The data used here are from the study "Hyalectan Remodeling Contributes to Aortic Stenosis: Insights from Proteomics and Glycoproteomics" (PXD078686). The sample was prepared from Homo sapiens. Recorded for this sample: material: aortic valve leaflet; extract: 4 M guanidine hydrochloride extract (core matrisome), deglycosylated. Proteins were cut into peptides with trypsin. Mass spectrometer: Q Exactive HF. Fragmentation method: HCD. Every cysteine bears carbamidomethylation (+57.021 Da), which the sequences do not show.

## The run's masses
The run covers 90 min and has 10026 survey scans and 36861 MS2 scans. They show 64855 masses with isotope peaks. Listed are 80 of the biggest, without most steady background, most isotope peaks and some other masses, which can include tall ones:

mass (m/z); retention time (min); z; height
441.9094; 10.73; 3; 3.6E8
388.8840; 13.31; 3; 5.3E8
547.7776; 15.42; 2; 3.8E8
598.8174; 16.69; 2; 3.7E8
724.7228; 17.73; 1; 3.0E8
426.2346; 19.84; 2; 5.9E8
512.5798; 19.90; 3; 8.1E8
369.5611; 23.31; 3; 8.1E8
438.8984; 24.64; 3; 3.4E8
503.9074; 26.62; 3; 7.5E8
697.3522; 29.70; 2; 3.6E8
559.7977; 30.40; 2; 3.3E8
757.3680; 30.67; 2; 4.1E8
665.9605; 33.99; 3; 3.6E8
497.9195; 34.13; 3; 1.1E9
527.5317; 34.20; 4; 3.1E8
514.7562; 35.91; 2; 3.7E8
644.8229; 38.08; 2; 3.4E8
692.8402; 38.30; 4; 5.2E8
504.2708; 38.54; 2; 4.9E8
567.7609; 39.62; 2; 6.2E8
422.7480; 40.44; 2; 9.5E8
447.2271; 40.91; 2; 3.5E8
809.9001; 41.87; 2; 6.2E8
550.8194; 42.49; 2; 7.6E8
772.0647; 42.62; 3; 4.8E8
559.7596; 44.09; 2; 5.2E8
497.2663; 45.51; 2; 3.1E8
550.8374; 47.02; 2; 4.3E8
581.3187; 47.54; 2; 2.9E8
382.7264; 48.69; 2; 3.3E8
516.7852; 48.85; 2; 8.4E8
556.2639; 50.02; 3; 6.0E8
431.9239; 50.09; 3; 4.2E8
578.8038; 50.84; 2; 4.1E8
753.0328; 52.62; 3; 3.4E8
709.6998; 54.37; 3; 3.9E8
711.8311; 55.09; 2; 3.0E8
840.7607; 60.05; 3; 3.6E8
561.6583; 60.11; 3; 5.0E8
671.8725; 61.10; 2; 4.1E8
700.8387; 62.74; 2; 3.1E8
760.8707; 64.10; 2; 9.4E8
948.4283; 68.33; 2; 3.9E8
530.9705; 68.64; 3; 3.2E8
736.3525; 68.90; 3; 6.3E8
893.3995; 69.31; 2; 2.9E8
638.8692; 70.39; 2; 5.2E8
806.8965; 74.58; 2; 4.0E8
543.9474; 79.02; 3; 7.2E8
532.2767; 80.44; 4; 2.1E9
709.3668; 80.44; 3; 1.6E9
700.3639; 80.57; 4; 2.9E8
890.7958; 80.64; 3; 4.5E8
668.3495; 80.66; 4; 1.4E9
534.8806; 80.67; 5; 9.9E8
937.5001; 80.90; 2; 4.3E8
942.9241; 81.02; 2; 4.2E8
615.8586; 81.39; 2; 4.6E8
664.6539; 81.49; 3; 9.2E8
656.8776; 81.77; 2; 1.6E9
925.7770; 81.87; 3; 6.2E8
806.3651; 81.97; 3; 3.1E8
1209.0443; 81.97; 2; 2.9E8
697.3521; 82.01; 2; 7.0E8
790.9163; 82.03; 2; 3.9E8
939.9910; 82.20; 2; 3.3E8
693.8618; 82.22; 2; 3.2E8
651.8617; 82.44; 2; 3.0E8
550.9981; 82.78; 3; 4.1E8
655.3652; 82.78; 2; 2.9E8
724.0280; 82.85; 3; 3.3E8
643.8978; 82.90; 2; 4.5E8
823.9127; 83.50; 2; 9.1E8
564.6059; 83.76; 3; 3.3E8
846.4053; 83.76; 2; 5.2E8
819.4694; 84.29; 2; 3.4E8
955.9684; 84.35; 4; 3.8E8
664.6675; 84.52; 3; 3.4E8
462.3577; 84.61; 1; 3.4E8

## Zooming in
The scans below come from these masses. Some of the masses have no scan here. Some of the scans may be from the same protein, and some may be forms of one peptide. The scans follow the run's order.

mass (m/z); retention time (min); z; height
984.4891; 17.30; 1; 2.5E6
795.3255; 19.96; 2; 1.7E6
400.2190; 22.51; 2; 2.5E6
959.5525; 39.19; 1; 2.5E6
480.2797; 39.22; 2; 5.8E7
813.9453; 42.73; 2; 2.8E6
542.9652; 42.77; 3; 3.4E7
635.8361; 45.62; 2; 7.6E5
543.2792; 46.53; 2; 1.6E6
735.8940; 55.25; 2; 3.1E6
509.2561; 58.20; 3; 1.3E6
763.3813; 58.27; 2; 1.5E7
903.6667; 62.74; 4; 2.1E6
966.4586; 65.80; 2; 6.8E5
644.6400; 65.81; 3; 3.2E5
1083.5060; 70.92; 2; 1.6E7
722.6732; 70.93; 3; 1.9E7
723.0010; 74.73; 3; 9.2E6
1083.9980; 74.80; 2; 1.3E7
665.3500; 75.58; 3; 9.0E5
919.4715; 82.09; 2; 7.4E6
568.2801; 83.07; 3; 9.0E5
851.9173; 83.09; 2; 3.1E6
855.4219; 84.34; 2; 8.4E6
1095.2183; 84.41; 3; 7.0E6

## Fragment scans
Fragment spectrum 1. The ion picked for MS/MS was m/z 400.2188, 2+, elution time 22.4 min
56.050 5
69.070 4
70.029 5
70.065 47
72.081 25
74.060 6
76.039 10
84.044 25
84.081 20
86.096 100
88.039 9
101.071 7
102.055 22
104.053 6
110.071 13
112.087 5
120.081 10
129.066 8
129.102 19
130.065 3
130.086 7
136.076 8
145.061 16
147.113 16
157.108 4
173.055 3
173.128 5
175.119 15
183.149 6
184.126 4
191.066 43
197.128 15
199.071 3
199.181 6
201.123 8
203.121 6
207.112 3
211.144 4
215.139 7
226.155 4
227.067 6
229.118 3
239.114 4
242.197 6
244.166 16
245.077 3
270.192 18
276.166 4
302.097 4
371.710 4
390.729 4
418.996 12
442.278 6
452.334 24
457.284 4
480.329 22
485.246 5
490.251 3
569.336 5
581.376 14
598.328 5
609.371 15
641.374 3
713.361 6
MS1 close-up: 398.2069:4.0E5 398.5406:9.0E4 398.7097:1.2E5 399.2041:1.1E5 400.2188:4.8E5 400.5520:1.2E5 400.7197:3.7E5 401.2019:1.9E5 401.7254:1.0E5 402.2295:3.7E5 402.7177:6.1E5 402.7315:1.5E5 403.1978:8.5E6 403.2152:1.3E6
Assigned peaks: 76.04 = y1 +G; 191.07 = y2 +D; 270.19 = b2 +RI; 480.33 = b4 +PI; 609.37 = b5 +E; 173.06 = y2-H2O; 302.10 = y3-H2O; 242.20 = a2; 452.33 = a4; 581.38 = a5; 70.07 = imm(P); 84.04 = imm(E-H2O); 86.10 = imm(L/I); 88.04 = imm(D); 102.06 = imm(E); 112.09 = imm(R-NH3)
Ranking:
- RIPIEDG (confidence 90%)

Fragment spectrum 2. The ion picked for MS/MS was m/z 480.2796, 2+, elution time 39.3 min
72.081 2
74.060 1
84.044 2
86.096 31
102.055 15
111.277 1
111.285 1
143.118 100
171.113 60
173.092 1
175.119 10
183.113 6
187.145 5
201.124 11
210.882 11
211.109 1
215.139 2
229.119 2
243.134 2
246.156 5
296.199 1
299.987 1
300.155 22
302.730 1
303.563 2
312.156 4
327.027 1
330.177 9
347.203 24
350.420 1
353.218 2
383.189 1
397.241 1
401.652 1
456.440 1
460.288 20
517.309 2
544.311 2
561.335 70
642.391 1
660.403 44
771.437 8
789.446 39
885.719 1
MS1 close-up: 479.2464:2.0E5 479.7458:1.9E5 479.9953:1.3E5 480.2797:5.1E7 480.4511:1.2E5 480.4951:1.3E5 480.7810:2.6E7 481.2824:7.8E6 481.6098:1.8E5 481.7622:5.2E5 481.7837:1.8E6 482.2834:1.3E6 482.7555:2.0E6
Assigned peaks: 175.12 = y1 +R; 246.16 = y2 +A; 347.20 = y3 +T; 460.29 = y4 +I; 561.34 = y5 +T; 660.40 = y6 +V; 789.45 = y7 +E; 171.11 = b2 +GL; 300.16 = b3 +E; 330.18 = y3-NH3; 544.31 = y5-NH3; 642.39 = y6-H2O; 771.44 = y7-H2O; 143.12 = a2; 173.09 = int. TA; 183.11 = int. VT-H2O; 187.15 = int. TI-CO; 201.12 = int. VT; 211.11 = int. EV-H2O; 215.14 = int. TI; 229.12 = int. EV; 243.13 = int. LE; 72.08 = imm(V); 74.06 = imm(T); 84.04 = imm(E-H2O); 86.10 = imm(L/I); 102.06 = imm(E)
Ranking:
- GLEVTITAR (confidence 99%)

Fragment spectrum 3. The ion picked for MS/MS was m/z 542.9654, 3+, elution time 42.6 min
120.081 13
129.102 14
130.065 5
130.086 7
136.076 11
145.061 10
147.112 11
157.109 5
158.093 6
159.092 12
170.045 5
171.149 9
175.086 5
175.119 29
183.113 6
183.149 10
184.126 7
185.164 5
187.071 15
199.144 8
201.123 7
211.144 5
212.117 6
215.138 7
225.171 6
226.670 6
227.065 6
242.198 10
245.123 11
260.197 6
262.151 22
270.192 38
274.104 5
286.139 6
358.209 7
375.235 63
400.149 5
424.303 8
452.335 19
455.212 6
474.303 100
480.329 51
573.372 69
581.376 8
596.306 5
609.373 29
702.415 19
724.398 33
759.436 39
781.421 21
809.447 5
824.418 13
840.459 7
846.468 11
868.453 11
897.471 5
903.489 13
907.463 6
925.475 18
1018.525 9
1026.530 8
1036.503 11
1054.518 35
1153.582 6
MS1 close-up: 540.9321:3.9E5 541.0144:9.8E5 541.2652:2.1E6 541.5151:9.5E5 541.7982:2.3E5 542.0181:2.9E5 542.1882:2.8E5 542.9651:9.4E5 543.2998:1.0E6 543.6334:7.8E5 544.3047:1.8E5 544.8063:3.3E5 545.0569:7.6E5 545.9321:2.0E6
Relative to scan 1, the neutral mass is about 827.45 Da heavier. Shared peaks include scan 1's b2, b4 and b5. Shifted by that mass: that scan's y1 to 903.49 (y9 here), y2 to 1018.53 (y10 here).
Assigned peaks: 175.12 = y1 +R; 262.15 = y2 +S; 375.24 = y3 +L; 474.30 = y4 +V; 573.37 = y5 +V; 702.42 = y6 +E; 759.44 = y7 +G; 846.47 = y8 +S; 903.49 = y9 +G; 1018.53 = y10 +D; 270.19 = b2 +RI; 184.13 = b3²⁺ +P; 480.33 = b4 +I; 609.37 = b5 +E; 724.40 = b6 +D; 781.42 = b7 +G; 868.45 = b8 +S; 925.48 = b9 +G; 1054.52 = b10 +E; 1153.58 = b11 +V; 157.11 = y1-H2O; 158.09 = y1-NH3; 245.12 = y2-NH3; 358.21 = y3-NH3; 907.46 = b9-H2O; 1036.50 = b10-H2O; 242.20 = a2; 452.34 = a4; 581.38 = a5; 840.46 = a8; 145.06 = int. GS; 171.15 = int. VV-CO; 183.11 = int. LS-H2O; 183.15 = int. IP-CO; 187.07 = int. GE; 199.14 = int. VV; 201.12 = int. LS; 211.14 = int. IP; 274.10 = int. SGE; 286.14 = int. GEV; 455.21 = int. PIED
Ranking:
- RIPIEDGSGEVVLSR (confidence 99%)

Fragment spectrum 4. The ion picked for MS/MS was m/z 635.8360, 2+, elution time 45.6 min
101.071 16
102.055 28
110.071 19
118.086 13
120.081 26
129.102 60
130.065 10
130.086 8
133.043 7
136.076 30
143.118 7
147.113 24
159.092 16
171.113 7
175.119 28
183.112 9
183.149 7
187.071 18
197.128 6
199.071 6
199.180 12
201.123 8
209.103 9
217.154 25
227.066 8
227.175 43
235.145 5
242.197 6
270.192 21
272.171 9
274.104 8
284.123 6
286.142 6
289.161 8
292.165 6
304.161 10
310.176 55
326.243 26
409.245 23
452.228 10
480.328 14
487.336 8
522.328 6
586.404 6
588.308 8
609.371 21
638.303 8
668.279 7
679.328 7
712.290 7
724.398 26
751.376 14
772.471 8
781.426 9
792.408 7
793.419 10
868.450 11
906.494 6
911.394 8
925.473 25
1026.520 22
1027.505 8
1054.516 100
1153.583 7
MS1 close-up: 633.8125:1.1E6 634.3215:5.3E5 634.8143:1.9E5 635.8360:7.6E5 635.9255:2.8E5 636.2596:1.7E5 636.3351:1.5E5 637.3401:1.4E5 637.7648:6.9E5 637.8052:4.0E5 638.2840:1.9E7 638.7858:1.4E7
Compared with scan 3, the neutral mass is about 356.22 Da lighter. Recurring here: scan 3's b4, b5, b6, b7, b8, b9, b10 and b11. Moved by the same mass: scan 3's y4 to 118.09 (y1 here), y5 to 217.15 (y2 here).
Assigned peaks: 118.09 = y1 +V; 217.15 = y2 +V; 270.19 = b2 +RI; 480.33 = b4 +PI; 609.37 = b5 +E; 724.40 = b6 +D; 781.43 = b7 +G; 868.45 = b8 +S; 925.47 = b9 +G; 1054.52 = b10 +E; 1153.58 = b11 +V; 242.20 = a2; 1026.52 = a10; 274.10 = int. SGE; 286.14 = int. GEV; 102.06 = imm(E)
Ranking:
- RIPIEDGSGEVV (confidence 99%)

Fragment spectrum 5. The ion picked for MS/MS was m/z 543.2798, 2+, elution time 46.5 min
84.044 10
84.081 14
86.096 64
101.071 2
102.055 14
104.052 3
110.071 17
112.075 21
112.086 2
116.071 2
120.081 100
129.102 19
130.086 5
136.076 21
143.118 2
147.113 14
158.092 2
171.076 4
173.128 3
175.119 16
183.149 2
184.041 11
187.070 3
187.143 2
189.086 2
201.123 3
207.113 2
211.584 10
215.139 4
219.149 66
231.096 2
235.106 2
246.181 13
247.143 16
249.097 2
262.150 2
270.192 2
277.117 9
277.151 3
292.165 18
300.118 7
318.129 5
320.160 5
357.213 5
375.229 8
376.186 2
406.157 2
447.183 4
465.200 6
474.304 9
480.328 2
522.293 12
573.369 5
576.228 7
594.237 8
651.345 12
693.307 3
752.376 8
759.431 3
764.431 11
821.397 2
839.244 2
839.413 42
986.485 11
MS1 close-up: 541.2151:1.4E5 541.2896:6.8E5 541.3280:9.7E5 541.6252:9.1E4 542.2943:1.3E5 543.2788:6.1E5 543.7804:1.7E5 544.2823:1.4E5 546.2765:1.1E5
Assigned peaks: 147.11 = y1 +K; 246.18 = y2 +V; 375.23 = y3 +E; 522.29 = y4 +F; 651.35 = y5 +E; 752.38 = y6 +T; 839.41 = y7 +S; 986.49 = y8 +F; 247.14 = b2 +VF; 129.10 = y1-H2O; 130.09 = y1-NH3; 357.21 = y3-H2O; 821.40 = y7-H2O; 219.15 = a2; 171.08 = int. ST-H2O; 189.09 = int. ST; 207.11 = int. FS-CO; 231.10 = int. TE; 235.11 = int. FS; 277.12 = int. EF; 300.12 = int. STE-H2O; 318.13 = int. STE; 376.19 = int. FEV; 465.20 = int. FSTE; 84.04 = imm(E-H2O); 84.08 = imm(K-NH3); 102.06 = imm(E); 120.08 = imm(F)
Ranking:
- VFSTEFEVK (confidence 99%)

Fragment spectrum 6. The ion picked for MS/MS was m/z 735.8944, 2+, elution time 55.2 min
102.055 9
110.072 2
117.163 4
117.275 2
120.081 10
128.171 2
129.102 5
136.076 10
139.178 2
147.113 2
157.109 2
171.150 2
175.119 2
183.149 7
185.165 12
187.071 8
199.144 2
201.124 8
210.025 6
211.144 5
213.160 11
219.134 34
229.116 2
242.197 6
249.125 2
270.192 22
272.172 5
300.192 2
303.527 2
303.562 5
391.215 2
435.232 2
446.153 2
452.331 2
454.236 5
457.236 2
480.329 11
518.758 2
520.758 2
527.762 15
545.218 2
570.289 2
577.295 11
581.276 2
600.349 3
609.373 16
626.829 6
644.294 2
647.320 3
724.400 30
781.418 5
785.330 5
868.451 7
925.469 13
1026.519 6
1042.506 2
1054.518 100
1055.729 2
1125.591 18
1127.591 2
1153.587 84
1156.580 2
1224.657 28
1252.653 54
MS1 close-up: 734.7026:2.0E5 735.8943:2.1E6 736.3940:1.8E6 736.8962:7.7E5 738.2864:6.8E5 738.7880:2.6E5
Against scan 3, the neutral mass is about 156.10 Da lighter. Recurring here: that scan's b4, b5, b6, b7, b8, b9, b10 and b11. Shifted by that mass: scan 3's y3 to 219.13 (y2 here).
Assigned peaks: 219.13 = y2 +LS; 270.19 = b2 +RI; 480.33 = b4 +PI; 609.37 = b5 +E; 724.40 = b6 +D; 781.42 = b7 +G; 391.22 = b7²⁺; 868.45 = b8 +S; 925.47 = b9 +G; 1054.52 = b10 +E; 527.76 = b10²⁺; 1153.59 = b11 +V; 577.30 = b11²⁺; 1252.65 = b12 +V; 626.83 = b12²⁺; 201.12 = y2-H2O; 300.19 = y3-H2O; 454.24 = b9-H2O²⁺; 518.76 = b10-H2O²⁺; 242.20 = a2; 452.33 = a4; 1026.52 = a10; 1125.59 = a11; 1224.66 = a12; 171.15 = int. VV-CO; 183.15 = int. IP-CO; 185.17 = int. VL-CO; 187.07 = int. GE; 199.14 = int. VV; 211.14 = int. IP; 213.16 = int. VL; 229.12 = int. EV; 102.06 = imm(E)
Ranking:
- RIPIEDGSGEVVLS (confidence 99%)

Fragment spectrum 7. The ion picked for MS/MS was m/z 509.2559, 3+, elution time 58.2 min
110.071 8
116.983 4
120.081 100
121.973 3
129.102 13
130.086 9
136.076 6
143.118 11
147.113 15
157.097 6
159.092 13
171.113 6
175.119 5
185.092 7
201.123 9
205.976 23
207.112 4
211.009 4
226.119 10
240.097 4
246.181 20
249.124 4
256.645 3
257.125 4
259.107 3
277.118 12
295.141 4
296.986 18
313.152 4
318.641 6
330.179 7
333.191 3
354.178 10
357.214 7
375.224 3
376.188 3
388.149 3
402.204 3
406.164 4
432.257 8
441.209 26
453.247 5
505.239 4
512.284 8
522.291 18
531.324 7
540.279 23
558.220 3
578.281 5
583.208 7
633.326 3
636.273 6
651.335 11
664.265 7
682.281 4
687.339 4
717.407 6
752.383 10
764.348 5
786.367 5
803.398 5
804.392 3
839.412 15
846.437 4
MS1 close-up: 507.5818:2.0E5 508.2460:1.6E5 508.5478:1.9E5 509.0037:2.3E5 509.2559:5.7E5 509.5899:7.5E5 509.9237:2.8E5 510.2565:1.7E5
Compared with scan 5, this peptide measures about 440.20 Da heavier. Shared peaks include scan 5's y1, y2, y3, y4, y5, y6 and y7.
Assigned peaks: 147.11 = y1 +K; 246.18 = y2 +V; 375.22 = y3 +E; 522.29 = y4 +F; 651.34 = y5 +E; 752.38 = y6 +T; 839.41 = y7 +S; 185.09 = b2 +SP; 313.15 = b3 +Q; 441.21 = b4 +Q; 540.28 = b5 +V; 129.10 = y1-H2O; 130.09 = y1-NH3; 357.21 = y3-H2O; 633.33 = y5-H2O; 295.14 = b3-H2O; 157.10 = a2; 512.28 = a5; 226.12 = int. PQ; 249.12 = int. EF-CO; 257.13 = int. QQ; 259.11 = int. EF-H2O; 277.12 = int. EF; 354.18 = int. PQQ; 376.19 = int. FEV; 388.15 = int. EFE-H2O; 406.16 = int. EFE; 453.25 = int. PQQV; 120.08 = imm(F)
Ranking:
- SPQQVFSTEFEVK (confidence 99%)

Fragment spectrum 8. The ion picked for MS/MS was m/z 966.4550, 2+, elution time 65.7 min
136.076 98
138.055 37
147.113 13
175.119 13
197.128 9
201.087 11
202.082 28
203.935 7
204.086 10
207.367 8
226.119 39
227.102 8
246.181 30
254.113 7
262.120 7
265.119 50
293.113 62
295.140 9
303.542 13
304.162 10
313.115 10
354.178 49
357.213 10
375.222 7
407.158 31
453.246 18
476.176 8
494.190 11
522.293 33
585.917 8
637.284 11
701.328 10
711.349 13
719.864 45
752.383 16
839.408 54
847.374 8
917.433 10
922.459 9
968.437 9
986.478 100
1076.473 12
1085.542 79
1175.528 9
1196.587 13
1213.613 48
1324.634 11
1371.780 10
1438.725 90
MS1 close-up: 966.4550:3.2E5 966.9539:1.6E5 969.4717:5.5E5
Against scan 7, the neutral mass is about 406.15 Da heavier. Shared peaks include scan 7's y1, y2, y3, y4, y6 and y7.
Assigned peaks: 147.11 = y1 +K; 246.18 = y2 +V; 375.22 = y3 +E; 522.29 = y4 +F; 752.38 = y6 +TE; 839.41 = y7 +S; 986.48 = y8 +F; 1085.54 = y9 +V; 1213.61 = y10 +Q; 1438.73 = y12 +PQ; 719.86 = y12²⁺; 293.11 = b2 +YE; 407.16 = b3 +N; 494.19 = b4 +S; 357.21 = y3-H2O; 1196.59 = y10-NH3; 1324.63 = y11-NH3; 711.35 = y12-NH3²⁺; 476.18 = b4-H2O; 1076.47 = b9-NH3; 265.12 = a2; 202.08 = int. NS; 226.12 = int. PQ; 354.18 = int. PQQ; 453.25 = int. PQQV; 136.08 = imm(Y)
Ranking:
- YENSPQQVFSTEFEVK (confidence 99%)

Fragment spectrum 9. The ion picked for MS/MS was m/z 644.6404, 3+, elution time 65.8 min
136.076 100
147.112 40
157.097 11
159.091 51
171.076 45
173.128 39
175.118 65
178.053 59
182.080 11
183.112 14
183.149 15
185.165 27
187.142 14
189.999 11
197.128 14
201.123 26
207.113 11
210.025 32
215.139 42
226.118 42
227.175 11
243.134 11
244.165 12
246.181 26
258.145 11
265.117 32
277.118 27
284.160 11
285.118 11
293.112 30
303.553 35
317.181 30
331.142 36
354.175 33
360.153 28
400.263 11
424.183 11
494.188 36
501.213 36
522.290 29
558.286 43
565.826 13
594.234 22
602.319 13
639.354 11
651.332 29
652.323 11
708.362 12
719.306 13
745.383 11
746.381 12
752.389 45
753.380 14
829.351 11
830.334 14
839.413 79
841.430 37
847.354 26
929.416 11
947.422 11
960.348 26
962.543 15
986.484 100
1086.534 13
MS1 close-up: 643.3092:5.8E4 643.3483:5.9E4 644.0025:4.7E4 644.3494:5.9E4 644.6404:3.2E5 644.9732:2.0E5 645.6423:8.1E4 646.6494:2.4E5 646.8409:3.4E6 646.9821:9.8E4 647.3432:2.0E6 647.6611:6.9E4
Same neutral mass as scan 8, in a different charge state and at about the same time. Recurring here: scan 8's b2, b4, y1, y2, y4, y6, y7 and y8.
Assigned peaks: 147.11 = y1 +K; 246.18 = y2 +V; 522.29 = y4 +FE; 651.33 = y5 +E; 752.39 = y6 +T; 839.41 = y7 +S; 986.48 = y8 +F; 293.11 = b2 +YE; 494.19 = b4 +NS; 719.31 = b6 +PQ; 847.35 = b7 +Q; 829.35 = b7-H2O; 830.33 = b7-NH3; 265.12 = a2; 354.18 = int. PQQ; 136.08 = imm(Y)
Ranking:
- YENSPQQVFSTEFEVK (confidence 99%)

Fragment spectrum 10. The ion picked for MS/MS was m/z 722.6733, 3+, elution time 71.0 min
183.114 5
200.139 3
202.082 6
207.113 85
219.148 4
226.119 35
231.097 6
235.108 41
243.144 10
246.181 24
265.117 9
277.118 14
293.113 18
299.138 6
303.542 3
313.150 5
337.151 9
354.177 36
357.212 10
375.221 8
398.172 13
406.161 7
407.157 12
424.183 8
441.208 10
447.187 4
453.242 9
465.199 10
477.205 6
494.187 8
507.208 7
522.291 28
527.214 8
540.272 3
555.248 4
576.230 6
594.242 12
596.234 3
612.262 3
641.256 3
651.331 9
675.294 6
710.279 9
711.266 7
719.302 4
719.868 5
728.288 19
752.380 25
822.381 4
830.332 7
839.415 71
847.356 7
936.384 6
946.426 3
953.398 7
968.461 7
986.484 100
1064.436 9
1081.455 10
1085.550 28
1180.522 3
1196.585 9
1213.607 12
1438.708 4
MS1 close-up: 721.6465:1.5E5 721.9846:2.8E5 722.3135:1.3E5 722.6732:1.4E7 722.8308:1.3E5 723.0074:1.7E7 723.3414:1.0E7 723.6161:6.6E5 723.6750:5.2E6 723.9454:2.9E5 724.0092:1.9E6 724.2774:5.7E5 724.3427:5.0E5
Relative to scan 9, the neutral mass is about 234.10 Da heavier. Recurring here: scan 9's y2, y4, y5, y6, y7 and y8. Moved by the same mass: scan 9's b2 to 527.21 (b4 here), b4 to 728.29 (b6 here), b6 to 953.40 (b8 here), b7 to 1081.46 (b9 here).
Assigned peaks: 246.18 = y2 +VK; 375.22 = y3 +E; 522.29 = y4 +F; 651.33 = y5 +E; 752.38 = y6 +T; 839.42 = y7 +S; 986.48 = y8 +F; 1085.55 = y9 +V; 1213.61 = y10 +Q; 1438.71 = y12 +PQ; 719.87 = y12²⁺; 235.11 = b2 +AY; 398.17 = b3 +Y; 527.21 = b4 +E; 641.26 = b5 +N; 728.29 = b6 +S; 953.40 = b8 +PQ; 1081.46 = b9 +Q; 1180.52 = b10 +V; 357.21 = y3-H2O; 822.38 = y7-NH3; 968.46 = y8-H2O; 1196.59 = y10-NH3; 710.28 = b6-H2O; 711.27 = b6-NH3; 1064.44 = b9-NH3; 207.11 = a2; 202.08 = int. NS; 226.12 = int. PQ; 231.10 = int. TE; 265.12 = int. YE-CO; 277.12 = int. EF; 293.11 = int. YE; 313.15 = int. SPQ; 354.18 = int. PQQ; 406.16 = int. EFE; 407.16 = int. YEN; 441.21 = int. SPQQ; 453.24 = int. PQQV; 465.20 = int. FSTE; 494.19 = int. YENS; 507.21 = int. TEFE
Ranking:
- AYYENSPQQVFSTEFEVK (confidence 99%)

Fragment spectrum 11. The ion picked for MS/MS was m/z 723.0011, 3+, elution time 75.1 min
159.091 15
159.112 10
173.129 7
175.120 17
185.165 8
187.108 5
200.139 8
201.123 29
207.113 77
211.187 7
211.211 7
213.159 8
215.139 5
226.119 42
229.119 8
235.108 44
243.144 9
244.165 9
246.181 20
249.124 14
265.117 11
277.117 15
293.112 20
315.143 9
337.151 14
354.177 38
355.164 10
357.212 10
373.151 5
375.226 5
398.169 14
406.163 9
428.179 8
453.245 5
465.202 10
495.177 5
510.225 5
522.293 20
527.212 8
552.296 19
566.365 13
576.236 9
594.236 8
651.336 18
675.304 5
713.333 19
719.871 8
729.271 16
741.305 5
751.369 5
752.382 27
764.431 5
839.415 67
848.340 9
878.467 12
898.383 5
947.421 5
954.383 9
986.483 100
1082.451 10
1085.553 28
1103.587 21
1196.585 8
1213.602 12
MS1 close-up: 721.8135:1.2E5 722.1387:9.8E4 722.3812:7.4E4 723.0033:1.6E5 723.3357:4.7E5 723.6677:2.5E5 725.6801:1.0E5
Relative to scan 10, this peptide measures about 0.98 Da heavier. The peaks in common include scan 10's y4, y5, y6, y7, y8, y9, y10 and y12²⁺. Shifted by that mass: that scan's b6 to 729.27, b8 to 954.38, b9 to 1082.45.
Assigned peaks: 246.18 = y2 +VK; 375.23 = y3 +E; 522.29 = y4 +F; 651.34 = y5 +E; 752.38 = y6 +T; 839.42 = y7 +S; 986.48 = y8 +F; 1085.55 = y9 +V; 1213.60 = y10 +Q; 719.87 = y12²⁺ +PQ; 235.11 = b2 +AY; 398.17 = b3 +Y; 527.21 = b4 +E; 729.27 = b6 +N[+0.9840]S; 954.38 = b8 +PQ; 1082.45 = b9 +Q; 357.21 = y3-H2O; 1196.59 = y10-NH3; 207.11 = a2; 201.12 = int. EV-CO; 226.12 = int. PQ; 229.12 = int. EV; 249.12 = int. EF-CO; 265.12 = int. YE-CO; 277.12 = int. EF; 293.11 = int. YE; 354.18 = int. PQQ; 406.16 = int. EFE; 428.18 = int. N[+0.9840]SPQ; 453.25 = int. PQQV
Ranking:
- AYYEN[+0.9840]SPQQVFSTEFEVK (confidence 95%)

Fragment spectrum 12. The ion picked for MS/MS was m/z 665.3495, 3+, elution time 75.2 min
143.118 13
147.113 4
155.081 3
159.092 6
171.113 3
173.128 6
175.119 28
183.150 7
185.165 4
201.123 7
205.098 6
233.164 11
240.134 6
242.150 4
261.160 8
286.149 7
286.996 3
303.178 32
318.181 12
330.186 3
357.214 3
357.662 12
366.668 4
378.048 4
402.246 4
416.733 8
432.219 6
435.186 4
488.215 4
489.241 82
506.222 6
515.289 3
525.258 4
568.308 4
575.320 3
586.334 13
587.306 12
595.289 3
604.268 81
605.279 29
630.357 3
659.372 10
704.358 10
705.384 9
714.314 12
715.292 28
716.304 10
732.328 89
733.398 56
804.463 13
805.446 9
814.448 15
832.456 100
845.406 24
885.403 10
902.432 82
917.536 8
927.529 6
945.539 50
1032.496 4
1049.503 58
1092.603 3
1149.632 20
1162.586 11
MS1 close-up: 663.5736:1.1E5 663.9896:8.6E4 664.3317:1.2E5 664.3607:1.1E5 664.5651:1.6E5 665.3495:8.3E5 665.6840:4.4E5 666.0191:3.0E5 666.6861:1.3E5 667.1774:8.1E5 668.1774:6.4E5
Assigned peaks: 175.12 = y1 +R; 303.18 = y2 +Q; 432.22 = y3 +E; 489.24 = y4 +G; 604.27 = y5 +D; 732.33 = y6 +Q; 366.67 = y6²⁺; 845.41 = y7 +I; 902.43 = y8 +G; 1049.50 = y9 +F; 525.26 = y9²⁺; 1162.59 = y10 +I; 357.21 = b3 +KVE; 832.46 = b8; 416.73 = b8²⁺; 945.54 = b9 +I; 1092.60 = b10 +F; 1149.63 = b11 +G; 575.32 = b11²⁺; 286.15 = y2-NH3; 714.31 = y6-H2O; 357.66 = y6-H2O²⁺; 885.40 = y8-NH3; 568.31 = b6-H2O; 814.45 = b8-H2O; 927.53 = b9-H2O; 804.46 = a8; 143.12 = int. GI-CO; 171.11 = int. GI; 205.10 = int. FG; 233.16 = int. IF-CO; 242.15 = int. IQ; 261.16 = int. IF; 318.18 = int. AFV
Ranking:
- KVEGTAFVIFGIQDGEQR (confidence 99%)

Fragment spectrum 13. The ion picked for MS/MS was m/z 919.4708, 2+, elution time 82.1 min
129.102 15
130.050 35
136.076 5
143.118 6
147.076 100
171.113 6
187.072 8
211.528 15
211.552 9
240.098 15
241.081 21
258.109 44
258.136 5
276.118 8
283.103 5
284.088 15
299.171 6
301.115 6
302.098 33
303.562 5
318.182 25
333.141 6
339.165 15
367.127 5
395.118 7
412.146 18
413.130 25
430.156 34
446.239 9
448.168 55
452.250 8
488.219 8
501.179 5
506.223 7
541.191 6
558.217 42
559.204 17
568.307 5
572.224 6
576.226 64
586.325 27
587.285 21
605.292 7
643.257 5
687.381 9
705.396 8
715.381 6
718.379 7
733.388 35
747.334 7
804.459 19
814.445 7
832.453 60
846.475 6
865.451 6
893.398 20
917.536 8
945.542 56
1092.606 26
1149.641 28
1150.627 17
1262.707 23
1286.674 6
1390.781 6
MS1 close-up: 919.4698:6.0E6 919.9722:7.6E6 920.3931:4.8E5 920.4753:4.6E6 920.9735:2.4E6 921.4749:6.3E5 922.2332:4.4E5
Compared with scan 12, this peptide measures about 156.10 Da lighter. Shared peaks include that scan's b8, b9, b10 and b11. Moved by the same mass: scan 12's y2 to 147.08 (y1 here), y3 to 276.12 (y2 here), y4 to 333.14 (y3 here), y5 to 448.17 (y4 here), y6 to 576.23 (y5 here).
Assigned peaks: 147.08 = y1 +Q; 276.12 = y2 +E; 333.14 = y3 +G; 448.17 = y4 +D; 576.23 = y5 +Q; 893.40 = y8 +FGI; 586.33 = b6; 733.39 = b7 +F; 832.45 = b8 +V; 945.54 = b9 +I; 1092.61 = b10 +F; 1149.64 = b11 +G; 1262.71 = b12 +I; 1390.78 = b13 +Q; 130.05 = y1-NH3; 258.11 = y2-H2O; 430.16 = y4-H2O; 558.22 = y5-H2O; 559.20 = y5-NH3; 568.31 = b6-H2O; 715.38 = b7-H2O; 814.45 = b8-H2O; 687.38 = b13-NH3²⁺; 705.40 = a7; 804.46 = a8; 143.12 = int. GI-CO; 171.11 = int. GI; 187.07 = int. EG; 284.09 = int. DGE-H2O; 299.17 = int. GIQ; 301.12 = int. QDG; 302.10 = int. DGE; 318.18 = int. AFV; 446.24 = int. FGIQ
Ranking:
- KVEGTAFVIFGIQDGEQ (confidence 99%)

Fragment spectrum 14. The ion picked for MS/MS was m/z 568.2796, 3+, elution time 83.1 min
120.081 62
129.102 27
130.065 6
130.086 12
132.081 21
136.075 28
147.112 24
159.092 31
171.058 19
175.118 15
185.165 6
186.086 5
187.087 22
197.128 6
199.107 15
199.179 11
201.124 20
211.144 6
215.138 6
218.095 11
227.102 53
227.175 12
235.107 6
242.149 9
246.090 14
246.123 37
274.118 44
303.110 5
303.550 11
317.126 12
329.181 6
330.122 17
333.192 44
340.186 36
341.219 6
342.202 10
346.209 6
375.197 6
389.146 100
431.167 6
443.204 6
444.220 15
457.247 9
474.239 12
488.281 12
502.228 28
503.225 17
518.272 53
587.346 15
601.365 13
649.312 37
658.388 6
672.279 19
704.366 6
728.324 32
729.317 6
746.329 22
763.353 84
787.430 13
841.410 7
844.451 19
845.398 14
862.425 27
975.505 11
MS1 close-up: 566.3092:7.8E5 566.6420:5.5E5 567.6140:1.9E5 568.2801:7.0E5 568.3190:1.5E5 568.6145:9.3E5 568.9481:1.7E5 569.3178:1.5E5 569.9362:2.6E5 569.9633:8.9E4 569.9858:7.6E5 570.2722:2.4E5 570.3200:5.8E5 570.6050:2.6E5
Assigned peaks: 147.11 = y1 +K; 333.19 = y2 +W; 518.27 = y4 +GQ; 649.31 = y5 +M; 763.35 = y6 +N; 862.43 = y7 +V; 975.51 = y8 +L; 274.12 = b2 +SW; 389.15 = b3 +D; 502.23 = b4 +I; 728.32 = b6 +PE; 841.41 = b7 +L; 129.10 = y1-H2O; 130.09 = y1-NH3; 444.22 = y3-NH3; 746.33 = y6-NH3; 845.40 = y7-NH3; 246.12 = a2; 186.09 = int. GQ; 199.11 = int. PE-CO; 211.14 = int. IP; 218.10 = int. NM-CO; 227.10 = int. PE; 246.09 = int. NM; 303.11 = int. NMG; 317.13 = int. MGQ; 340.19 = int. IPE; 342.20 = int. ELV; 431.17 = int. NMGQ; 159.09 = imm(W)
Ranking:
- SWDIPELVNMGQWK (confidence 99%)

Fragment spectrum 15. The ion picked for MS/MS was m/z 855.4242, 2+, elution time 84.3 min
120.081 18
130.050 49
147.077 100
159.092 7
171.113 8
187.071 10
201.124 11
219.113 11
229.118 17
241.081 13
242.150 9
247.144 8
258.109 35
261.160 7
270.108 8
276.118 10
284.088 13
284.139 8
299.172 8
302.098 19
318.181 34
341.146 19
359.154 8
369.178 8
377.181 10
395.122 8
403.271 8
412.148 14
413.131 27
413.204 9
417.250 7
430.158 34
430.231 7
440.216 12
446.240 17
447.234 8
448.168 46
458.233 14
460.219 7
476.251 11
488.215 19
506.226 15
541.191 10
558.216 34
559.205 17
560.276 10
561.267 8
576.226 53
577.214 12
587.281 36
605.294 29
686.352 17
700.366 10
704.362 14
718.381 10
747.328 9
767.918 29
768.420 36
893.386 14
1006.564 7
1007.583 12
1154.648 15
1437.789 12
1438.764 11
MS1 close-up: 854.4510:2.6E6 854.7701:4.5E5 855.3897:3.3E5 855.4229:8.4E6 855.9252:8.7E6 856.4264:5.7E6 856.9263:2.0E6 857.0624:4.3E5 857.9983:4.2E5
Against scan 13, this peptide measures about 128.09 Da lighter. Recurring here: scan 13's y1, y2, y4 and y5. Shifted by that mass: that scan's b7 to 605.29 (b6 here), b8 to 704.36 (b7 here).
Assigned peaks: 147.08 = y1 +Q; 276.12 = y2 +E; 448.17 = y4 +DG; 576.23 = y5 +Q; 229.12 = b2 +VE; 605.29 = b6; 704.36 = b7 +V; 130.05 = y1-NH3; 258.11 = y2-H2O; 430.16 = y4-H2O; 558.22 = y5-H2O; 559.21 = y5-NH3; 369.18 = b4-H2O; 440.22 = b5-H2O; 587.28 = b6-H2O; 686.35 = b7-H2O; 201.12 = a2; 171.11 = int. GI; 187.07 = int. EG; 219.11 = int. AF; 242.15 = int. IQ; 247.14 = int. FV; 261.16 = int. IF; 284.09 = int. DGE-H2O; 299.17 = int. GIQ; 302.10 = int. DGE; 318.18 = int. AFV; 359.15 = int. EGTA; 377.18 = int. GTAF; 417.25 = int. VIFG; 446.24 = int. FGIQ; 120.08 = imm(F)
Ranking:
- VEGTAFVIFGIQDGEQ (confidence 99%)

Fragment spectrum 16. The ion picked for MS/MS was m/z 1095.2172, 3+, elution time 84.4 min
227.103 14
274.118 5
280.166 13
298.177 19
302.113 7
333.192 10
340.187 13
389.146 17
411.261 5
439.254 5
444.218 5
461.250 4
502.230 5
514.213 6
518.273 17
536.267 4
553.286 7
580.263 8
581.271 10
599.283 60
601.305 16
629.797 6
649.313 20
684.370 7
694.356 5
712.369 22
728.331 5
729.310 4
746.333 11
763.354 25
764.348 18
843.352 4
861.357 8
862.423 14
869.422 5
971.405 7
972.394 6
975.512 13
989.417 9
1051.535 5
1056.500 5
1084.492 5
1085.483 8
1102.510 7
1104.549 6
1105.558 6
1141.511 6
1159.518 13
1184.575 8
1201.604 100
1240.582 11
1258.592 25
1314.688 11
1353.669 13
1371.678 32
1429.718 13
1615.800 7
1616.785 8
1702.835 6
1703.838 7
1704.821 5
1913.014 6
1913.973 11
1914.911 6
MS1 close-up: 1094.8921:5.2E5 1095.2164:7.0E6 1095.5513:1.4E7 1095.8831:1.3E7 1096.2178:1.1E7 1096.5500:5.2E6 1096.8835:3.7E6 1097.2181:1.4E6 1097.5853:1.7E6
Relative to scan 14, the neutral mass is about 1580.81 Da heavier. Shared peaks include that scan's y2, y4, y5, y6, y7 and y8.
Assigned peaks: 333.19 = y2 +WK; 461.25 = y3 +Q; 518.27 = y4 +G; 649.31 = y5 +M; 763.35 = y6 +N; 862.42 = y7 +V; 975.51 = y8 +L; 1104.55 = y9 +E; 1201.60 = y10 +P; 601.31 = y10²⁺; 1314.69 = y11 +I; 1429.72 = y12 +D; 1615.80 = y13 +W; 1702.84 = y14 +S; 746.33 = b7; 861.36 = b8 +N[+0.9840]; 989.42 = b9 +Q; 1102.51 = b10 +L; 1159.52 = b11 +G; 1258.59 = b12 +V; 1371.68 = b13 +L; 1184.58 = y10-NH3; 514.21 = b5-NH3; 728.33 = b7-H2O; 729.31 = b7-NH3; 843.35 = b8-H2O; 971.41 = b9-H2O; 972.39 = b9-NH3; 1084.49 = b10-H2O; 1085.48 = b10-NH3; 1141.51 = b11-H2O; 1240.58 = b12-H2O; 1353.67 = b13-H2O; 227.10 = int. PE; 274.12 = int. SW; 280.17 = int. PLS-H2O; 298.18 = int. PLS; 302.11 = int. WD; 340.19 = int. IPE; 389.15 = int. SWD; 411.26 = int. LPLS; 439.25 = int. PELV; 502.23 = int. LSWD; 599.28 = int. PLSWD; 712.37 = int. PLSWDI; 1105.56 = y9+i; 1703.84 = y14+i
Ranking:
- QDSLSSQN[+0.9840]QLGVLPLSWDIPELVNMGQWK (confidence 90%)

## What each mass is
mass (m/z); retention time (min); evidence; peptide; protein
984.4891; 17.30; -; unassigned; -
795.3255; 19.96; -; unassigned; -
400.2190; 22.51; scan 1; RIPIEDG; C3
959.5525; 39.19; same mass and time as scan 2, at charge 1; GLEVTITAR; C3
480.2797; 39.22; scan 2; GLEVTITAR; C3
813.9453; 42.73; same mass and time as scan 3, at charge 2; RIPIEDGSGEVVLSR; C3
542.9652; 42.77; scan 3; RIPIEDGSGEVVLSR; C3
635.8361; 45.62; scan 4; RIPIEDGSGEVV; C3
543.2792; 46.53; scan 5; VFSTEFEVK; C3
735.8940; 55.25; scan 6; RIPIEDGSGEVVLS; C3
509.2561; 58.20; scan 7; SPQQVFSTEFEVK; C3
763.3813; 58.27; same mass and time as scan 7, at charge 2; SPQQVFSTEFEVK; C3
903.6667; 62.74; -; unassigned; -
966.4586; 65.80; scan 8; YENSPQQVFSTEFEVK; C3
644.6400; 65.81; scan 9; YENSPQQVFSTEFEVK; C3
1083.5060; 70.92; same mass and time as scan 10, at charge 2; AYYENSPQQVFSTEFEVK; C3
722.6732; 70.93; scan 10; AYYENSPQQVFSTEFEVK; C3
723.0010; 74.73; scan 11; AYYEN[+0.9840]SPQQVFSTEFEVK; C3
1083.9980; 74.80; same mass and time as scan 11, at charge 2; AYYEN[+0.9840]SPQQVFSTEFEVK; C3
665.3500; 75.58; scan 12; KVEGTAFVIFGIQDGEQR; C3
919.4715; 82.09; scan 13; KVEGTAFVIFGIQDGEQ; C3
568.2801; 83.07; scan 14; SWDIPELVNMGQWK; C3
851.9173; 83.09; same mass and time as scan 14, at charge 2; SWDIPELVNMGQWK; C3
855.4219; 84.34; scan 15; VEGTAFVIFGIQDGEQ; C3
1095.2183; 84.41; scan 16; QDSLSSQN[+0.9840]QLGVLPLSWDIPELVNMGQWK; C3

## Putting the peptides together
- Scans 1, 2, 3, 4, 5, 6, 7, 8, 9, 10, 11, 12, 13, 14, 15 and 16: 14 peptides of Complement C3 (C3, P01024). These scans cover residues 177-205, 208-225, 250-258, 264-281 and 290-304 of its 1663 residues.